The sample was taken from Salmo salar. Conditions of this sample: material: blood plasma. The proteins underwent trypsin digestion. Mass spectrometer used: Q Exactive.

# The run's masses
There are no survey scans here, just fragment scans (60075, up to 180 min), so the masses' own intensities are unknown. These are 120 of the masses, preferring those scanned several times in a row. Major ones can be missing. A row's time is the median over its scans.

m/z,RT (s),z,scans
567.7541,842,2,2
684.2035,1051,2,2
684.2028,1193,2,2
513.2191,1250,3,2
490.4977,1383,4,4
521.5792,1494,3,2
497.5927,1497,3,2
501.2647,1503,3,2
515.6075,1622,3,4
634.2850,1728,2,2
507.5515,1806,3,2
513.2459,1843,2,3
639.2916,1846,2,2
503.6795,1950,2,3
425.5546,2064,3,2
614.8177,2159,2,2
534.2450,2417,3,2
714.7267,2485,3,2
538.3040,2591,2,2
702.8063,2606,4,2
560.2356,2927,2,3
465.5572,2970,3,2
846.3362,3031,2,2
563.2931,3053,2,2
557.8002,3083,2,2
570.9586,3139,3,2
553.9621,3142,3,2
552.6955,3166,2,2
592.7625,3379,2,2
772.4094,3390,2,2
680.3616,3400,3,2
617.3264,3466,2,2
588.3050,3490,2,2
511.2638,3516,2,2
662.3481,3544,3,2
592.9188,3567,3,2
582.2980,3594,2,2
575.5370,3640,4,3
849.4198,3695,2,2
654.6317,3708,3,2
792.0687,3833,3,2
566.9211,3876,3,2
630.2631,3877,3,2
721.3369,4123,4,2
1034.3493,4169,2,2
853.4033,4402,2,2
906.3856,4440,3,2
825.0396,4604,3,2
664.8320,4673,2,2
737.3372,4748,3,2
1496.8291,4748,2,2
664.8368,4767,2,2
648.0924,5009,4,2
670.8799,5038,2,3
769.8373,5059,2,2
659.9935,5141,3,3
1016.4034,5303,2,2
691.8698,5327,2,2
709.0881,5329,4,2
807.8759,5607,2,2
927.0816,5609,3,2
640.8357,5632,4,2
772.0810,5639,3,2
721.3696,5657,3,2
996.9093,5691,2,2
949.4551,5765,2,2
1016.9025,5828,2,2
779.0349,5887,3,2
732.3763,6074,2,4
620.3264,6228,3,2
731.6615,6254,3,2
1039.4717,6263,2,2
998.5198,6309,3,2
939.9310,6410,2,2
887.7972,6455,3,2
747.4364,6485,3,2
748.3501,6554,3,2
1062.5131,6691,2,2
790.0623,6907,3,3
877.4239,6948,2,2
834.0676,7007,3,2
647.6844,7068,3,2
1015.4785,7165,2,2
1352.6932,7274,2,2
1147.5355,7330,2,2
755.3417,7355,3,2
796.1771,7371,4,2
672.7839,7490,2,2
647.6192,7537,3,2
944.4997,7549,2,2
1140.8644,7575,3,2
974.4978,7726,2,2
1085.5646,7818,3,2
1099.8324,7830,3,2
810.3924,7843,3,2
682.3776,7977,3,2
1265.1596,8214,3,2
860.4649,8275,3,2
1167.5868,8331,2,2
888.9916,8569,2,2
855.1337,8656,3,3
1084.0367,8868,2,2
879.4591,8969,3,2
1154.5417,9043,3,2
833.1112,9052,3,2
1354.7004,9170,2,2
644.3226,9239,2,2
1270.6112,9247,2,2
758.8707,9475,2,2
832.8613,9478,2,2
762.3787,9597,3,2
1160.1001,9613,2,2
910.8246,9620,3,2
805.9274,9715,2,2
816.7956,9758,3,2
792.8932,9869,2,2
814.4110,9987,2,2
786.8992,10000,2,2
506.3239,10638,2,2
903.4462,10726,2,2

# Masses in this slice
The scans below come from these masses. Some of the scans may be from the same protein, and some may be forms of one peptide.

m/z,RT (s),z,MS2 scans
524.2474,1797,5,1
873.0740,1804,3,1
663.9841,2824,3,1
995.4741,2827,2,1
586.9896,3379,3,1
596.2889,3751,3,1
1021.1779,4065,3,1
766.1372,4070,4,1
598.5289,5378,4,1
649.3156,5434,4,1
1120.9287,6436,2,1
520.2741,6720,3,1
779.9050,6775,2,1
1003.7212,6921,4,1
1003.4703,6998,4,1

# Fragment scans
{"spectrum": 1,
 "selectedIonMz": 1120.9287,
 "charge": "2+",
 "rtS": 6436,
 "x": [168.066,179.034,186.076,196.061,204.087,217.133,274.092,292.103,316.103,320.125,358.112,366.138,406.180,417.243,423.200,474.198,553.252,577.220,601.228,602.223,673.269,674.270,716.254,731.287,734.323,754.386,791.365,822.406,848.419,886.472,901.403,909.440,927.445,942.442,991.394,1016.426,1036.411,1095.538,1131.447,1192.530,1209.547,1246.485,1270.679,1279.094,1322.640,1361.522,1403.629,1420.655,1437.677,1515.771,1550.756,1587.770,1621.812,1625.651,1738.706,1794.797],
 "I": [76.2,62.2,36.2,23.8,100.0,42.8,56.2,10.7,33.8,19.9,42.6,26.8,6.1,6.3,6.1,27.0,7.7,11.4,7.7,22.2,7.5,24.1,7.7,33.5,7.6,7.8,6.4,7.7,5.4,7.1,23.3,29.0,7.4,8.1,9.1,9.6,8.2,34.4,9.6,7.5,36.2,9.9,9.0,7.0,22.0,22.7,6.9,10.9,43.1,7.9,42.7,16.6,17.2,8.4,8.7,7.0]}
Ions assigned:
m/z 577.220: y4
m/z 674.270: y5 +P
m/z 731.287: y6 +G
m/z 901.403: y8 +GL
m/z 1016.426: y9 +D
m/z 1131.447: y10 +D
m/z 1246.485: y11 +D
m/z 1361.522: y12 +D
m/z 991.394: y17^2
m/z 601.228: b6-17
m/z 716.254: b7-17
ID: GSDPFNDFDDDDGLGPHNFC[Carbamidomethyl], fairly high, 90%

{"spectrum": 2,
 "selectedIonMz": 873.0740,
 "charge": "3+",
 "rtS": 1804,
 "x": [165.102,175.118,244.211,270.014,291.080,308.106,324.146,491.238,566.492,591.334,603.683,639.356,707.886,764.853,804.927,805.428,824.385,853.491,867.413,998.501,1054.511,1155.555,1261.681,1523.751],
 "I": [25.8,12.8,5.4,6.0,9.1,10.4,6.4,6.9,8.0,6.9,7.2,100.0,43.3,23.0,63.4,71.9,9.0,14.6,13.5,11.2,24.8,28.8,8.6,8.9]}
Ions assigned:
m/z 175.118: y1 +R
m/z 853.491: y8
m/z 639.356: y12^2
m/z 707.886: y13^2 +H
m/z 804.927: y15^2 +GH
m/z 998.501: y19^2
m/z 1155.555: y22^2 +GQE
m/z 308.106: b2 +FC[Carbamidomethyl]
m/z 1054.511: y20-17^2
m/z 805.428: y15^2 13C
ID: FC[Carbamidomethyl]GQENSADGHHPGNRPLLSPGNR, fairly high, 90%

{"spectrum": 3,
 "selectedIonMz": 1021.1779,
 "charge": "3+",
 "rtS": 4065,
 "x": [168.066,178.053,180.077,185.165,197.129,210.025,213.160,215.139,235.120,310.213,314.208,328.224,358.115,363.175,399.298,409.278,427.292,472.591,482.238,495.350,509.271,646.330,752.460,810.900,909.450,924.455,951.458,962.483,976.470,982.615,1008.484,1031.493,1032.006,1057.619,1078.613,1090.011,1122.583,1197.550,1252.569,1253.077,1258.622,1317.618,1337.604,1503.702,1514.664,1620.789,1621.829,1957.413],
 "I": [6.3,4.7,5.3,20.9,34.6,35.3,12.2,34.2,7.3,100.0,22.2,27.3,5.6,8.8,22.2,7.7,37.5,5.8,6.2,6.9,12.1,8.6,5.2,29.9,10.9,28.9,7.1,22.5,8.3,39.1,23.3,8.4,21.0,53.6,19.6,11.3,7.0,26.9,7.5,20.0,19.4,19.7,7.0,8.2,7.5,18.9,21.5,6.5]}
Ions assigned:
m/z 509.271: y4
m/z 646.330: y5 +H
m/z 951.458: y8 +FSA
m/z 1008.484: y9 +G
m/z 1258.622: y11 +HL
m/z 1620.789: y14 +PHQ
m/z 810.900: y14^2
m/z 1031.493: y18^2
m/z 1317.618: y23^2
m/z 215.139: b2 +LT
m/z 328.224: b3 +L
m/z 427.292: b4 +V
m/z 1252.569: y22-17^2
m/z 197.129: b2-18
m/z 310.213: b3-18
m/z 409.278: b4-18
m/z 752.460: b7-17
m/z 399.298: a4
m/z 185.165: int(LV-28)
m/z 213.160: int(LV)
m/z 235.120: int(PH)
m/z 314.208: int(TLV)
m/z 363.175: int(PHQ)
m/z 1253.077: y22-17^2 13C
ID: LTLVLQTDDTNPEPHQHLGFSAHYQAK via the M+1 peak, fairly high, 90%

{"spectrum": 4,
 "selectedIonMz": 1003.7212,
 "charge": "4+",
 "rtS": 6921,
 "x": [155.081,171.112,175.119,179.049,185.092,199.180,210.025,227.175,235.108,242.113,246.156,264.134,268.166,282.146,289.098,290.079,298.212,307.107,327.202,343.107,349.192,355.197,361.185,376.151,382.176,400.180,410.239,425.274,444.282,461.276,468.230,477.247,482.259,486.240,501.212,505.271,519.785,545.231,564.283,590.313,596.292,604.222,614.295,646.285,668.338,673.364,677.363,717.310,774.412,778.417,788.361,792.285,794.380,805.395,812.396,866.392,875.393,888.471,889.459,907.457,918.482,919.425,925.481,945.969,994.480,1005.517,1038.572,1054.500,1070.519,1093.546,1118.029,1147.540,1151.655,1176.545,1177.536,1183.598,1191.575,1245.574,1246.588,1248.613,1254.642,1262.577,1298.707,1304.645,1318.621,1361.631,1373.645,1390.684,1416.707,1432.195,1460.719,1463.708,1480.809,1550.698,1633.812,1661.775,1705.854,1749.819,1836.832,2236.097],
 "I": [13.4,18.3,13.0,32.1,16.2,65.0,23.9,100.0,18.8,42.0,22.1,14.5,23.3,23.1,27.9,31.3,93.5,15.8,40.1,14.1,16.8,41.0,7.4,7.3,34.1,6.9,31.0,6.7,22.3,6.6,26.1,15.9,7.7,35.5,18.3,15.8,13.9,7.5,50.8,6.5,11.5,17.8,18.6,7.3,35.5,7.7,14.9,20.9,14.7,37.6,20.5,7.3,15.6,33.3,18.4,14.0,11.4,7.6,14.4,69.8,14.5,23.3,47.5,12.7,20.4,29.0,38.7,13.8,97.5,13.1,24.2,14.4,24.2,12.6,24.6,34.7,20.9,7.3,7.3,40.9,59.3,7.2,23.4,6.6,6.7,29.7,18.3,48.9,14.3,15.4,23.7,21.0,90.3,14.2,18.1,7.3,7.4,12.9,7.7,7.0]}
Ions assigned:
m/z 175.119: y1 +R
m/z 505.271: y4 +TTQ
m/z 668.338: y5 +Y
m/z 805.395: y6 +H
m/z 918.482: y7 +L
m/z 1005.517: y8 +S
m/z 1191.575: y9 +W
m/z 596.292: y9^2
m/z 1248.613: y10 +G
m/z 1463.708: y12 +SQ
m/z 1633.812: y14 +GL
m/z 945.969: y16^2 +WA
m/z 185.092: b2 +SP
m/z 242.113: b3 +G
m/z 355.197: b4 +L
m/z 486.240: b5 +M
m/z 1318.621: b24^2
m/z 788.361: y6-17
m/z 994.480: y17-18^2
m/z 468.230: b5-18
m/z 1373.645: b25-18^2
m/z 327.202: a4
m/z 268.166: int(PGL)
ID: SPGLMPTN[Deamidated]SYTVQLDYHTDWAGLSQGWSLHYTTQR, very low, 20%; alternatively SPGLMPTNSYTVQ[Deamidated]LDYHTDWAGLSQGWSLHYTTQR, very low, 15%; alternatively SPGLMPTNSYTVQLDYHTDWAGLSQGWSLHYTTQR via the M+1 peak, very low, 15%; alternatively something unlisted, low, 50%

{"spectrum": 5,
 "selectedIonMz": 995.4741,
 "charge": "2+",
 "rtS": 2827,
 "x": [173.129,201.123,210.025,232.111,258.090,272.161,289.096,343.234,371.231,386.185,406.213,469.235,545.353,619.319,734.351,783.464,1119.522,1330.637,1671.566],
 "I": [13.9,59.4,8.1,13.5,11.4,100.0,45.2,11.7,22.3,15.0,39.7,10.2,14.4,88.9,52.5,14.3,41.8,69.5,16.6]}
Ions assigned:
m/z 406.213: y3 +C[Carbamidomethyl]VK
m/z 619.319: y6 +GGV
m/z 734.351: y7 +N[Deamidated]
m/z 1119.522: y10 +PC[Carbamidomethyl]K
m/z 1330.637: y12 +PN
m/z 201.123: b2 +SL
m/z 272.161: b3 +A
m/z 371.231: b4 +V
m/z 173.129: a2
m/z 343.234: a4
m/z 258.090: int(PC[Carbamidomethyl])
m/z 289.096: int(C[Carbamidomethyl]Q)
m/z 386.185: int(PC[Carbamidomethyl]K)
ID: SLAVC[Carbamidomethyl]QPNPC[Carbamidomethyl]KN[Deamidated]GGVC[Carbamidomethyl]VK via the M+1 peak, medium, 80%; alternatively something unlisted, very low, 20%

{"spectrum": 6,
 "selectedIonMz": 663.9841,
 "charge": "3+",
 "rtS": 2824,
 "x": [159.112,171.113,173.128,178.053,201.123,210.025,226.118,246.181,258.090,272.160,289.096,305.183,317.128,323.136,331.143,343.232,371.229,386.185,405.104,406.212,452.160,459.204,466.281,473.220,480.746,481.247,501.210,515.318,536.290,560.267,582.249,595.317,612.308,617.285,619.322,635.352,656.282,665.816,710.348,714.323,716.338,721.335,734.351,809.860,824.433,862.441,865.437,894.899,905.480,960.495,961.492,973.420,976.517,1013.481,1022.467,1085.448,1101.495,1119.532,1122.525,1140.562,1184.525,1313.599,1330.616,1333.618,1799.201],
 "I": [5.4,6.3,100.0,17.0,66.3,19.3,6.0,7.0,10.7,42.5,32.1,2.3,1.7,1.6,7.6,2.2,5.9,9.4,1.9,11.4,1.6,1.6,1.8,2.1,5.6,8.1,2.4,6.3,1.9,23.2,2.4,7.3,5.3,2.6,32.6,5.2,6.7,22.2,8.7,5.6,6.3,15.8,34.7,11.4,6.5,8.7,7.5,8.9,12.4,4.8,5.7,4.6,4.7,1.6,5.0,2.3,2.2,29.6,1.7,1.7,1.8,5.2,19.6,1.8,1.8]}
Ions assigned:
m/z 246.181: y2 +VK
m/z 406.212: y3 +C[Carbamidomethyl]
m/z 619.322: y6 +GGV
m/z 734.351: y7 +N[Deamidated]
m/z 862.441: y8 +K
m/z 1022.467: y9 +C[Carbamidomethyl]
m/z 1119.532: y10 +P
m/z 560.267: y10^2
m/z 617.285: y11^2 +N
m/z 1330.616: y12 +P
m/z 665.816: y12^2
m/z 809.860: y14^2 +C[Carbamidomethyl]Q
m/z 201.123: b2 +SL
m/z 272.160: b3 +A
m/z 371.229: b4 +V
m/z 714.323: b13^2
m/z 1313.599: y12-17
m/z 721.335: y13-17^2
m/z 173.128: a2
m/z 343.232: a4
m/z 171.113: int(AV)
m/z 226.118: int(QP)
m/z 258.090: int(PC[Carbamidomethyl])
m/z 289.096: int(C[Carbamidomethyl]Q)
m/z 317.128: int(GVC[Carbamidomethyl])
m/z 331.143: int(AVC[Carbamidomethyl])
m/z 386.185: int(PC[Carbamidomethyl]K)
m/z 459.204: int(AVC[Carbamidomethyl]Q)
m/z 501.210: int(PC[Carbamidomethyl]KN[Deamidated])
ID: SLAVC[Carbamidomethyl]QPNPC[Carbamidomethyl]KN[Deamidated]GGVC[Carbamidomethyl]VK via the M+1 peak, low, 60%; alternatively something unlisted, low, 40%

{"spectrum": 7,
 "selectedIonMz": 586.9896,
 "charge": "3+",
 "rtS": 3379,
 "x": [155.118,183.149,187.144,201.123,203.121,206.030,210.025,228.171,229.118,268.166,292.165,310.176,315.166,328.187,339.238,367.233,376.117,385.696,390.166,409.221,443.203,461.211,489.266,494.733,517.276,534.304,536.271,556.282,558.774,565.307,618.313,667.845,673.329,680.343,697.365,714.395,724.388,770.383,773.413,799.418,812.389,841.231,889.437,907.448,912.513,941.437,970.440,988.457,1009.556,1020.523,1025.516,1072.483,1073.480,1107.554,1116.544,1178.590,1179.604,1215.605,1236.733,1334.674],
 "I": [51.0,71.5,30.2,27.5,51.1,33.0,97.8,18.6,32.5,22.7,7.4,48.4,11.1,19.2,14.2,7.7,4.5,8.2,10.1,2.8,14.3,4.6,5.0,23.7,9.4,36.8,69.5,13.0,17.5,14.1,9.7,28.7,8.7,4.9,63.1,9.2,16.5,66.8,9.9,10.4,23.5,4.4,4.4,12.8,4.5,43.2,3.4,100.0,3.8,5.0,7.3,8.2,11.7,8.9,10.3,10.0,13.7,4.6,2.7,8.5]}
Ions assigned:
m/z 310.176: y2 +YK
m/z 536.271: y4 +PE
m/z 673.329: y5 +H
m/z 770.383: y6 +P
m/z 385.696: y6^2
m/z 907.448: y7 +H
m/z 1020.523: y8 +L
m/z 1107.554: y9 +S
m/z 1178.590: y10 +A
m/z 1334.674: y12 +GV
m/z 667.845: y12^2
m/z 724.388: y13^2 +L
m/z 292.165: y2-18
m/z 889.437: y7-18
m/z 187.144: a2
m/z 268.166: int(PLG)
m/z 315.166: int(GVAS)
m/z 367.233: int(PLGV)
m/z 390.166: int(PEY)
m/z 409.221: int(ASLH)
m/z 461.211: int(PHPE)
m/z 1179.604: y10 13C
ID: LTPLGVASLHPHPEYK, high, 99%
Looks chimeric with: VMEDYPYVR/2 at m/z 586.28, with y4 534.304, y5 697.365, y6 812.389, y7 941.437

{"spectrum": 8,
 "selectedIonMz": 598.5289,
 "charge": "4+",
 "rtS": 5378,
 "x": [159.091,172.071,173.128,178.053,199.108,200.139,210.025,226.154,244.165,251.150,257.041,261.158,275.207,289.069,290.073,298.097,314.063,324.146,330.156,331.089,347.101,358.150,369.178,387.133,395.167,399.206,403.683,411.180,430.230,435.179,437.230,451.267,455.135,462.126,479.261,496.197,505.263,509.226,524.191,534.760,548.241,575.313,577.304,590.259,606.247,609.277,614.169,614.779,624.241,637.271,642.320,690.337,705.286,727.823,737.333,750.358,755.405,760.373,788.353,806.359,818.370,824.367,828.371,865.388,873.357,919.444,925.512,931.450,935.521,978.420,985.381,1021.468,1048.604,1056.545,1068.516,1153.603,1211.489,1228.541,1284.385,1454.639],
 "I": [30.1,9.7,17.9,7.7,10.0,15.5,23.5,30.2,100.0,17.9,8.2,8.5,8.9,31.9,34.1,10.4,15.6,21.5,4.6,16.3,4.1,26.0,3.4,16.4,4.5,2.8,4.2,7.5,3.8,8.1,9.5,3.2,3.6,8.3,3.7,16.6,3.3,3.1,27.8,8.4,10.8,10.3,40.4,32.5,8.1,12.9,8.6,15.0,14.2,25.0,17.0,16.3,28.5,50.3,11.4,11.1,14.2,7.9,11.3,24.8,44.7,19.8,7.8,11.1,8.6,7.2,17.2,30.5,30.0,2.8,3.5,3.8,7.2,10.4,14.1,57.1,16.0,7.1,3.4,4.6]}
Ions assigned:
m/z 244.165: y2 +PK
m/z 430.230: y4 +GE
m/z 590.259: y5 +C[Carbamidomethyl]
m/z 705.286: y6 +D
m/z 818.370: y7 +I
m/z 931.450: y8 +I
m/z 1068.516: y9 +H
m/z 534.760: y9^2
m/z 1228.541: y10 +C[Carbamidomethyl]
m/z 614.779: y10^2
m/z 1454.639: y12 +PE
m/z 727.823: y12^2
m/z 737.333: b6
m/z 824.367: b7 +S
m/z 226.154: y2-18
m/z 606.247: b5-18
m/z 806.359: b7-18
m/z 403.683: b7-18^2
m/z 919.444: b8-18
m/z 347.101: int(C[Carbamidomethyl]GE)
m/z 387.133: int(PEC[Carbamidomethyl])
m/z 411.180: int(C[Carbamidomethyl]HI)
m/z 437.230: int(WHL)
m/z 451.267: int(HLSL)
m/z 462.126: int(DC[Carbamidomethyl]GE)
m/z 479.261: int(HIID)
m/z 509.226: int(GQWH)
m/z 524.191: int(PEC[Carbamidomethyl]H)
m/z 637.271: int(PEC[Carbamidomethyl]HI)
m/z 750.358: int(PEC[Carbamidomethyl]HII)
m/z 159.091: imm(W)
ID: N[Deamidated]GQWHLSLPEC[Carbamidomethyl]HIIDC[Carbamidomethyl]GEPK, low, 60%; alternatively NGQ[Deamidated]WHLSLPEC[Carbamidomethyl]HIIDC[Carbamidomethyl]GEPK, very low, 35%

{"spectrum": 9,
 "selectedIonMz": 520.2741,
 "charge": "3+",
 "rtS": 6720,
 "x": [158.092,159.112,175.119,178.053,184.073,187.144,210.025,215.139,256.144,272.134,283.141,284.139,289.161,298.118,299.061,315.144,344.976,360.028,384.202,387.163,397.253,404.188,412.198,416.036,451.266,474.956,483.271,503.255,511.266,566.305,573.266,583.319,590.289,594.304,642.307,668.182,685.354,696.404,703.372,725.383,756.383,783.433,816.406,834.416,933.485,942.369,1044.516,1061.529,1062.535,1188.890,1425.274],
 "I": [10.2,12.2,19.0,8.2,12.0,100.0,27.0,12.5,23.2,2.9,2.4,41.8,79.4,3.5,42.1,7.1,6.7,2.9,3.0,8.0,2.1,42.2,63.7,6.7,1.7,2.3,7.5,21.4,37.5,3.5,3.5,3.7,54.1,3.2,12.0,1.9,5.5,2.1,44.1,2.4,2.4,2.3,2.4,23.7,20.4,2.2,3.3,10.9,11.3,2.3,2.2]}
Ions assigned:
m/z 175.119: y1 +R
m/z 289.161: y3 +GG
m/z 404.188: y4 +D
m/z 503.255: y5 +V
m/z 590.289: y6 +S
m/z 703.372: y7 +L
m/z 834.416: y8 +M
m/z 933.485: y9 +V
m/z 215.139: b2 +TI
m/z 158.092: y1-17
m/z 272.134: y3-17
m/z 387.163: y4-17
m/z 573.266: y6-17
m/z 816.406: y8-18
m/z 1044.516: y10-17
m/z 187.144: a2
m/z 256.144: int(PW-28)
m/z 284.139: int(PW)
m/z 315.144: int(WQ)
m/z 412.198: int(PWQ)
m/z 511.266: int(PWQV)
m/z 642.307: int(PWQVM)
ID: TIPWQVMLSVDGGR, high, 99%

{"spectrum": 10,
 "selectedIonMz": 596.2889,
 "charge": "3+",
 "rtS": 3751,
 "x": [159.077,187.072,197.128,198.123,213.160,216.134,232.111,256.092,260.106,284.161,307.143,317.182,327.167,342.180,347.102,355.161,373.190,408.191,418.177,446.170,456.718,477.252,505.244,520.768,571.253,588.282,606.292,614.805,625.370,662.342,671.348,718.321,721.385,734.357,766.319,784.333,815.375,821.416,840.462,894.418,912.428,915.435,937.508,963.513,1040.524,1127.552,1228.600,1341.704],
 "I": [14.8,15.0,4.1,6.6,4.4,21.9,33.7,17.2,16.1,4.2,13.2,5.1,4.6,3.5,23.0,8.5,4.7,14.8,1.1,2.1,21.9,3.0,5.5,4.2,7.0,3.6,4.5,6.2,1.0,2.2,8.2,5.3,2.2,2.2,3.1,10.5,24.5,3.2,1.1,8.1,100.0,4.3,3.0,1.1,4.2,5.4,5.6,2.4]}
Ions assigned:
m/z 307.143: y2 +C[Carbamidomethyl]K
m/z 408.191: y3 +T
m/z 571.253: y4 +Y
m/z 718.321: y5 +F
m/z 815.375: y6 +P
m/z 912.428: y7 +P
m/z 456.718: y7^2
m/z 1040.524: y8 +K
m/z 520.768: y8^2
m/z 1127.552: y9 +S
m/z 1228.600: y10 +T
m/z 614.805: y10^2
m/z 671.348: y11^2 +L
m/z 187.072: b2 +GE
m/z 347.102: b3 +C[Carbamidomethyl]
m/z 446.170: b4 +V
m/z 894.418: y7-18
m/z 606.292: y10-17^2
m/z 662.342: y11-18^2
m/z 159.077: a2
m/z 418.177: a4
m/z 198.123: int(SK-18)
m/z 213.160: int(VL)
m/z 216.134: int(SK)
m/z 232.111: int(C[Carbamidomethyl]V-28)
m/z 260.106: int(C[Carbamidomethyl]V)
m/z 317.182: int(TSK)
m/z 342.180: int(PPF)
m/z 373.190: int(C[Carbamidomethyl]VL)
m/z 505.244: int(PPFY)
m/z 766.319: int(PPFYTC[Carbamidomethyl])
ID: GEC[Carbamidomethyl]VLTSKPPFYTC[Carbamidomethyl]K, high, 99%

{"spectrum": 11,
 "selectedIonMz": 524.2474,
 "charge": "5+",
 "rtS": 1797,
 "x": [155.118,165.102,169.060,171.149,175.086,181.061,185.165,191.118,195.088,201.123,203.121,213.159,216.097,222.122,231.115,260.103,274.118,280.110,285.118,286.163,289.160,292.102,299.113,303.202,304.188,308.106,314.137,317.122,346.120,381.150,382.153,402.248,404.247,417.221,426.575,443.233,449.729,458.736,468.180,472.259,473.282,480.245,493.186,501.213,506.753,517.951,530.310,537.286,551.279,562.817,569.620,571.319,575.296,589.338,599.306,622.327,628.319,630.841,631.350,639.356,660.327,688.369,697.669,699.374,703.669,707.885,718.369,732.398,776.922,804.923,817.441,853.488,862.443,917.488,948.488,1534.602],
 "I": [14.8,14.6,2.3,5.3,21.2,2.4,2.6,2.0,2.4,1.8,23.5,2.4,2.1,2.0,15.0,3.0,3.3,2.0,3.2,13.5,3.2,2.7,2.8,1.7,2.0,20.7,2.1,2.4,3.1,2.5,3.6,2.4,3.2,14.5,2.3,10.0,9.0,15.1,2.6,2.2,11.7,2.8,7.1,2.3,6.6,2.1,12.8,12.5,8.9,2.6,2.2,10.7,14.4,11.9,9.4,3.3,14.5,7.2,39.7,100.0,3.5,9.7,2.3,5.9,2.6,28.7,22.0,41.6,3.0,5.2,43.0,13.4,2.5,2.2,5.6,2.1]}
The same neutral mass as scan 2, in a different charge state and at about the same time. Shared peaks include that scan's b2, y8, y12^2, y13^2 and y15^2.
Ions assigned:
m/z 289.160: y2 +NR
m/z 443.233: y4 +PG
m/z 222.122: y4^2
m/z 853.488: y8
m/z 639.356: y12^2
m/z 426.575: y12^3
m/z 707.885: y13^2 +H
m/z 472.259: y13^3
m/z 517.951: y14^3 +H
m/z 804.923: y15^2 +G
m/z 862.443: y16^2 +D
m/z 575.296: y16^3
m/z 308.106: b2 +FC[Carbamidomethyl]
m/z 493.186: b4 +GQ
m/z 630.841: y12-17^2
m/z 699.374: y13-17^2
m/z 280.110: a2
m/z 346.120: int(C[Carbamidomethyl]GQ)
m/z 381.150: int(ADGH)
ID: FC[Carbamidomethyl]GQENSADGHHPGNRPLLSPGNR, fairly high, 90%

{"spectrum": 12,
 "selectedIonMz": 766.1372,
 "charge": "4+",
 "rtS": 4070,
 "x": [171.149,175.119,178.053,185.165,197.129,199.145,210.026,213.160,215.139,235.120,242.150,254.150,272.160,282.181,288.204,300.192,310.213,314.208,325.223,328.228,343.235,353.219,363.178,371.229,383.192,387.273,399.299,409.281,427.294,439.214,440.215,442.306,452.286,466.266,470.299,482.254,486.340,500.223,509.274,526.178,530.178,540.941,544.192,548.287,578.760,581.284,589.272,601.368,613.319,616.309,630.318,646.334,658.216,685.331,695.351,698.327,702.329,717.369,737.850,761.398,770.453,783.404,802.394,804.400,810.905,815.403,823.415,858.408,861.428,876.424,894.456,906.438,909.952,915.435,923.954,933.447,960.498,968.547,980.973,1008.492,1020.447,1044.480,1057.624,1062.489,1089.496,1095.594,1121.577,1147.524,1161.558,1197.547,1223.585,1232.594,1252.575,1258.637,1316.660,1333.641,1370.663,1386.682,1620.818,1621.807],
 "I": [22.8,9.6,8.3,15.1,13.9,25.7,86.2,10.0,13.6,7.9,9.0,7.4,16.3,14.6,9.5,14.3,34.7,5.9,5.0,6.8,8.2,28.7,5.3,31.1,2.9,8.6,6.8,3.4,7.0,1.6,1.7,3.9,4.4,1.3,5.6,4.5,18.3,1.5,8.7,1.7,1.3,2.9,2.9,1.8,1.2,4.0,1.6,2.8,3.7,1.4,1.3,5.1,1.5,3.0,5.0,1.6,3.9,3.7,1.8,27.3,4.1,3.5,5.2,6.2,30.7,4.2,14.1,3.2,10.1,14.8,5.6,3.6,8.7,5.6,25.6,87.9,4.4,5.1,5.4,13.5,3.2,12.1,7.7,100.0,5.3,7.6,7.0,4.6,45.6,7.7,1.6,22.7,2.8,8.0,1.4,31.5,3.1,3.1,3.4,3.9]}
Ions assigned:
m/z 509.274: y4
m/z 646.334: y5 +H
m/z 717.369: y6 +A
m/z 804.400: y7 +S
m/z 1008.492: y9 +GF
m/z 1121.577: y10 +L
m/z 1258.637: y11 +H
m/z 1386.682: y12 +Q
m/z 1620.818: y14 +PH
m/z 810.905: y14^2
m/z 540.941: y14^3
m/z 923.954: y16^2 +PE
m/z 616.309: y16^3
m/z 980.973: y17^2 +N
m/z 215.139: b2 +LT
m/z 328.228: b3 +L
m/z 427.294: b4 +V
m/z 685.331: y12-17^2
m/z 802.394: y14-17^2
m/z 915.435: y16-17^2
m/z 1252.575: y22-17^2
m/z 197.129: b2-18
m/z 310.213: b3-18
m/z 409.281: b4-18
m/z 399.299: a4
m/z 314.208: int(TLV)
m/z 363.178: int(PHQ)
m/z 500.223: int(AHYQ)
m/z 589.272: int(PEPHQ)
m/z 613.319: int(PHQHL)
ID: LTLVLQTDDTNPEPHQHLGFSAHYQAK via the M+1 peak, fairly high, 90%; alternatively LTLVLQTDDTN[Deamidated]PEPHQHLGFSAHYQAK, very low, 5%

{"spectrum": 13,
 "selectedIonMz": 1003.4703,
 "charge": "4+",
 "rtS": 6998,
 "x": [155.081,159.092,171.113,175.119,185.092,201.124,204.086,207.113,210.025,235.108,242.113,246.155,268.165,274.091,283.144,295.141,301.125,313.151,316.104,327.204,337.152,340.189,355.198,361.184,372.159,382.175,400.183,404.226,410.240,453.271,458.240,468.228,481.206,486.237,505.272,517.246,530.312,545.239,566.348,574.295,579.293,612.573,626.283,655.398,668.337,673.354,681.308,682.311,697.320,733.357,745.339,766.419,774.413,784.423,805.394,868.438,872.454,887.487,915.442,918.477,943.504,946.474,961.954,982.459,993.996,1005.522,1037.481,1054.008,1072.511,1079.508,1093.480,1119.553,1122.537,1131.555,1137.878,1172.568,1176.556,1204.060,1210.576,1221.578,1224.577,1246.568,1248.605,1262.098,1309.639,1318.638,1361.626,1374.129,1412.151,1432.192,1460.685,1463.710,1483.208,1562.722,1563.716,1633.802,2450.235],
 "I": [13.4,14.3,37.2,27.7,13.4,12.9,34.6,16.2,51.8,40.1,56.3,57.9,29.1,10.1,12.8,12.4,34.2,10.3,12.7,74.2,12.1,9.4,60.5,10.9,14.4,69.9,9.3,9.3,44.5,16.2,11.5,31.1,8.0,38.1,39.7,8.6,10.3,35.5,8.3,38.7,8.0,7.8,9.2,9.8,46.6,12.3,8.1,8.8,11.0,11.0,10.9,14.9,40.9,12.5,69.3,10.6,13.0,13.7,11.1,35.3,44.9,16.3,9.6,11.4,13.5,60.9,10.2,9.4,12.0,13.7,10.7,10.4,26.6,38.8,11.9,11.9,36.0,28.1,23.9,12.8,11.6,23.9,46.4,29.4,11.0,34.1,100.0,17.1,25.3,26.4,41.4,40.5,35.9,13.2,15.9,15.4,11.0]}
Ions assigned:
m/z 175.119: y1 +R
m/z 404.226: y3 +TQ
m/z 505.272: y4 +T
m/z 668.337: y5 +Y
m/z 805.394: y6 +H
m/z 918.477: y7 +L
m/z 1005.522: y8 +S
m/z 1463.710: y12
m/z 1633.802: y14 +GL
m/z 1054.008: y18^2
m/z 1122.537: y19^2 +H
m/z 1204.060: y20^2 +Y
m/z 1563.716: y26^2
m/z 185.092: b2 +SP
m/z 242.113: b3 +G
m/z 355.198: b4 +L
m/z 486.237: b5 +M
m/z 1248.605: b12
m/z 468.228: b5-18
m/z 327.204: a4
m/z 458.240: a5
m/z 268.165: int(PGL)
m/z 295.141: int(PTN-18)
m/z 313.151: int(PTN)
m/z 400.183: int(PTNS)
m/z 159.092: imm(W)
ID: SPGLMPTNSYTVQLDYHTDWAGLSQGWSLHYTTQR, high, 99%

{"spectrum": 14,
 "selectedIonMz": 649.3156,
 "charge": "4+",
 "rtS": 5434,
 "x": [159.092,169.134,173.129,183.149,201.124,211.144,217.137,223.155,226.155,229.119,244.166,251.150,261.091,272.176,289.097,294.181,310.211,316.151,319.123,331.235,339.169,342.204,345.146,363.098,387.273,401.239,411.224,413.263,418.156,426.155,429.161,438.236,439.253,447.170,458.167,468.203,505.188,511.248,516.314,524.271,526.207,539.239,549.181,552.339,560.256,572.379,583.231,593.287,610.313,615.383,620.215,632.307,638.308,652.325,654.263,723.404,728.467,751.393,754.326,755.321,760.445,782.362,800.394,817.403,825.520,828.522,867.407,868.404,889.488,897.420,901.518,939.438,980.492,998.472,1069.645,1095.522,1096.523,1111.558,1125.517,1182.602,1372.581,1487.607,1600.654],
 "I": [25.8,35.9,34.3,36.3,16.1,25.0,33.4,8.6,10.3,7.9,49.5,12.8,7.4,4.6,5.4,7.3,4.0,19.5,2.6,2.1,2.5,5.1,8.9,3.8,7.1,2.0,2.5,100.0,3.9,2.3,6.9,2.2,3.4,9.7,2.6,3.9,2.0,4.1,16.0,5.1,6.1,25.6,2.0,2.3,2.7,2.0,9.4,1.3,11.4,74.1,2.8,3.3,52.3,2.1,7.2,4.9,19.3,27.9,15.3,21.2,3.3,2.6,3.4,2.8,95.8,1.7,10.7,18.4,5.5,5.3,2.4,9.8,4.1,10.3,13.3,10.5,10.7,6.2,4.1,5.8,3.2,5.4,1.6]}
Ions assigned:
m/z 244.166: y2 +PK
m/z 632.307: y5 +C[Carbamidomethyl]ID
m/z 897.420: y8 +AGH
m/z 998.472: y9 +T
m/z 1111.558: y10 +L
m/z 1182.602: y11 +A
m/z 251.150: b2 +HI
m/z 468.203: b4 +C[Carbamidomethyl]G
m/z 539.239: b5 +A
m/z 638.308: b6 +V
m/z 751.393: b7 +L
m/z 226.155: y2-18
m/z 223.155: a2
m/z 511.248: a5
m/z 610.313: a6
m/z 289.097: int(C[Carbamidomethyl]GA)
m/z 342.204: int(LID)
m/z 363.098: int(DSC[Carbamidomethyl])
m/z 418.156: int(C[Carbamidomethyl]WA)
m/z 426.155: int(AGHC[Carbamidomethyl])
m/z 505.188: int(SC[Carbamidomethyl]WA)
m/z 526.207: int(HC[Carbamidomethyl]ID)
m/z 159.092: imm(W)
ID: HIC[Carbamidomethyl]GAVLIDSC[Carbamidomethyl]WALTAGHC[Carbamidomethyl]IDPK, high, 99%
Looks chimeric with: SIDLLDDTEFK/2 at m/z 648.32, with b2 201.124, y2 294.181, b3 316.151, y4 524.271, y6 754.326, y7 867.407, y8 980.492, y9 1095.522

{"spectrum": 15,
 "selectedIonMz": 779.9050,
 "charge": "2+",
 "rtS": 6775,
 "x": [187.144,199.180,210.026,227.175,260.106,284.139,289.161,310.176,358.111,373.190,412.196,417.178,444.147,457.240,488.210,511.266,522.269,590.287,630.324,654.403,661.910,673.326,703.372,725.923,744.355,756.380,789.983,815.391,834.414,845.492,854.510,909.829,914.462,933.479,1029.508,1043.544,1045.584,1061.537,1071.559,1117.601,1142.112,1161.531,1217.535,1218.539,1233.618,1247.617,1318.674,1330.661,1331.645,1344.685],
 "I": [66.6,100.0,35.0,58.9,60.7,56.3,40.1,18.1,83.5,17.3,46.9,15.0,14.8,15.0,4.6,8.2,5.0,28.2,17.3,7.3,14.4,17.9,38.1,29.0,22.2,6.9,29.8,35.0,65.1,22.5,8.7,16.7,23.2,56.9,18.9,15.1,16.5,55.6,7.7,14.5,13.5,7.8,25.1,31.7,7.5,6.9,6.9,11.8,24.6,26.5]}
The same neutral mass as scan 9, at another charge. Shared peaks include scan 9's y3, y6, y7, y8 and y9.
Ions assigned:
m/z 289.161: y3 +GGR
m/z 590.287: y6 +SVD
m/z 703.372: y7 +L
m/z 834.414: y8 +M
m/z 933.479: y9 +V
m/z 1061.537: y10 +Q
m/z 1247.617: y11 +W
m/z 522.269: y10-18^2
m/z 187.144: a2
m/z 412.196: int(PWQ)
m/z 511.266: int(PWQV)
ID: TIPWQVMLSVDGGR, high, 99%
Looks chimeric with: IIIGMDVAASEFYK/2 at m/z 778.90, with b2 227.175, y2 310.176, y3 457.240, y6 744.355, y7 815.391, y8 914.462

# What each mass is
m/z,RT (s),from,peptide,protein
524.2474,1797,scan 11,FC[Carbamidomethyl]GQENSADGHHPGNRPLLSPGNR,c1r
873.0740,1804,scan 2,FC[Carbamidomethyl]GQENSADGHHPGNRPLLSPGNR,c1r
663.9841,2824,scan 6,SLAVC[Carbamidomethyl]QPNPC[Carbamidomethyl]KN[Deamidated]GGVC[Carbamidomethyl]VK via the M+1 peak (uncertain),"habp2, if the peptide is right"
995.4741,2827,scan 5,SLAVC[Carbamidomethyl]QPNPC[Carbamidomethyl]KN[Deamidated]GGVC[Carbamidomethyl]VK via the M+1 peak (uncertain),"habp2, if the peptide is right"
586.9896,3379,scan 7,LTPLGVASLHPHPEYK,c1r
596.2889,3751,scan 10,GEC[Carbamidomethyl]VLTSKPPFYTC[Carbamidomethyl]K,habp2
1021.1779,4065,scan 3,LTLVLQTDDTNPEPHQHLGFSAHYQAK via the M+1 peak,c1r
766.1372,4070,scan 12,LTLVLQTDDTNPEPHQHLGFSAHYQAK via the M+1 peak,c1r
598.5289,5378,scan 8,N[Deamidated]GQWHLSLPEC[Carbamidomethyl]HIIDC[Carbamidomethyl]GEPK (site uncertain),c1r
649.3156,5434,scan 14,HIC[Carbamidomethyl]GAVLIDSC[Carbamidomethyl]WALTAGHC[Carbamidomethyl]IDPK,habp2
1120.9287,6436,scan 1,GSDPFNDFDDDDGLGPHNFC[Carbamidomethyl],habp2
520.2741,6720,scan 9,TIPWQVMLSVDGGR,c1r
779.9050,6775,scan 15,TIPWQVMLSVDGGR,c1r
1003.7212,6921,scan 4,SPGLMPTN[Deamidated]SYTVQLDYHTDWAGLSQGWSLHYTTQR (only a guess),"c1r, if the peptide is right"
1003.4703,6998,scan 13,SPGLMPTNSYTVQLDYHTDWAGLSQGWSLHYTTQR,c1r

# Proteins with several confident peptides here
- Scans 1, 10 and 14: 3 peptides of trypsin (habp2, A0A1S3N3C0). These scans cover residues 130-144, 233-252 and 410-432 of its 623 residues. Scans 5 and 6 may belong here too.
- Scans 2, 3, 7, 8, 9, 11, 12, 13 and 15: 6 peptides of complement subcomponent C1r (c1r, A0ABM3DC40). These scans cover residues 91-141, 273-307, 361-380, 467-480 and 525-540 of its 707 residues. Scan 4 may belong here too.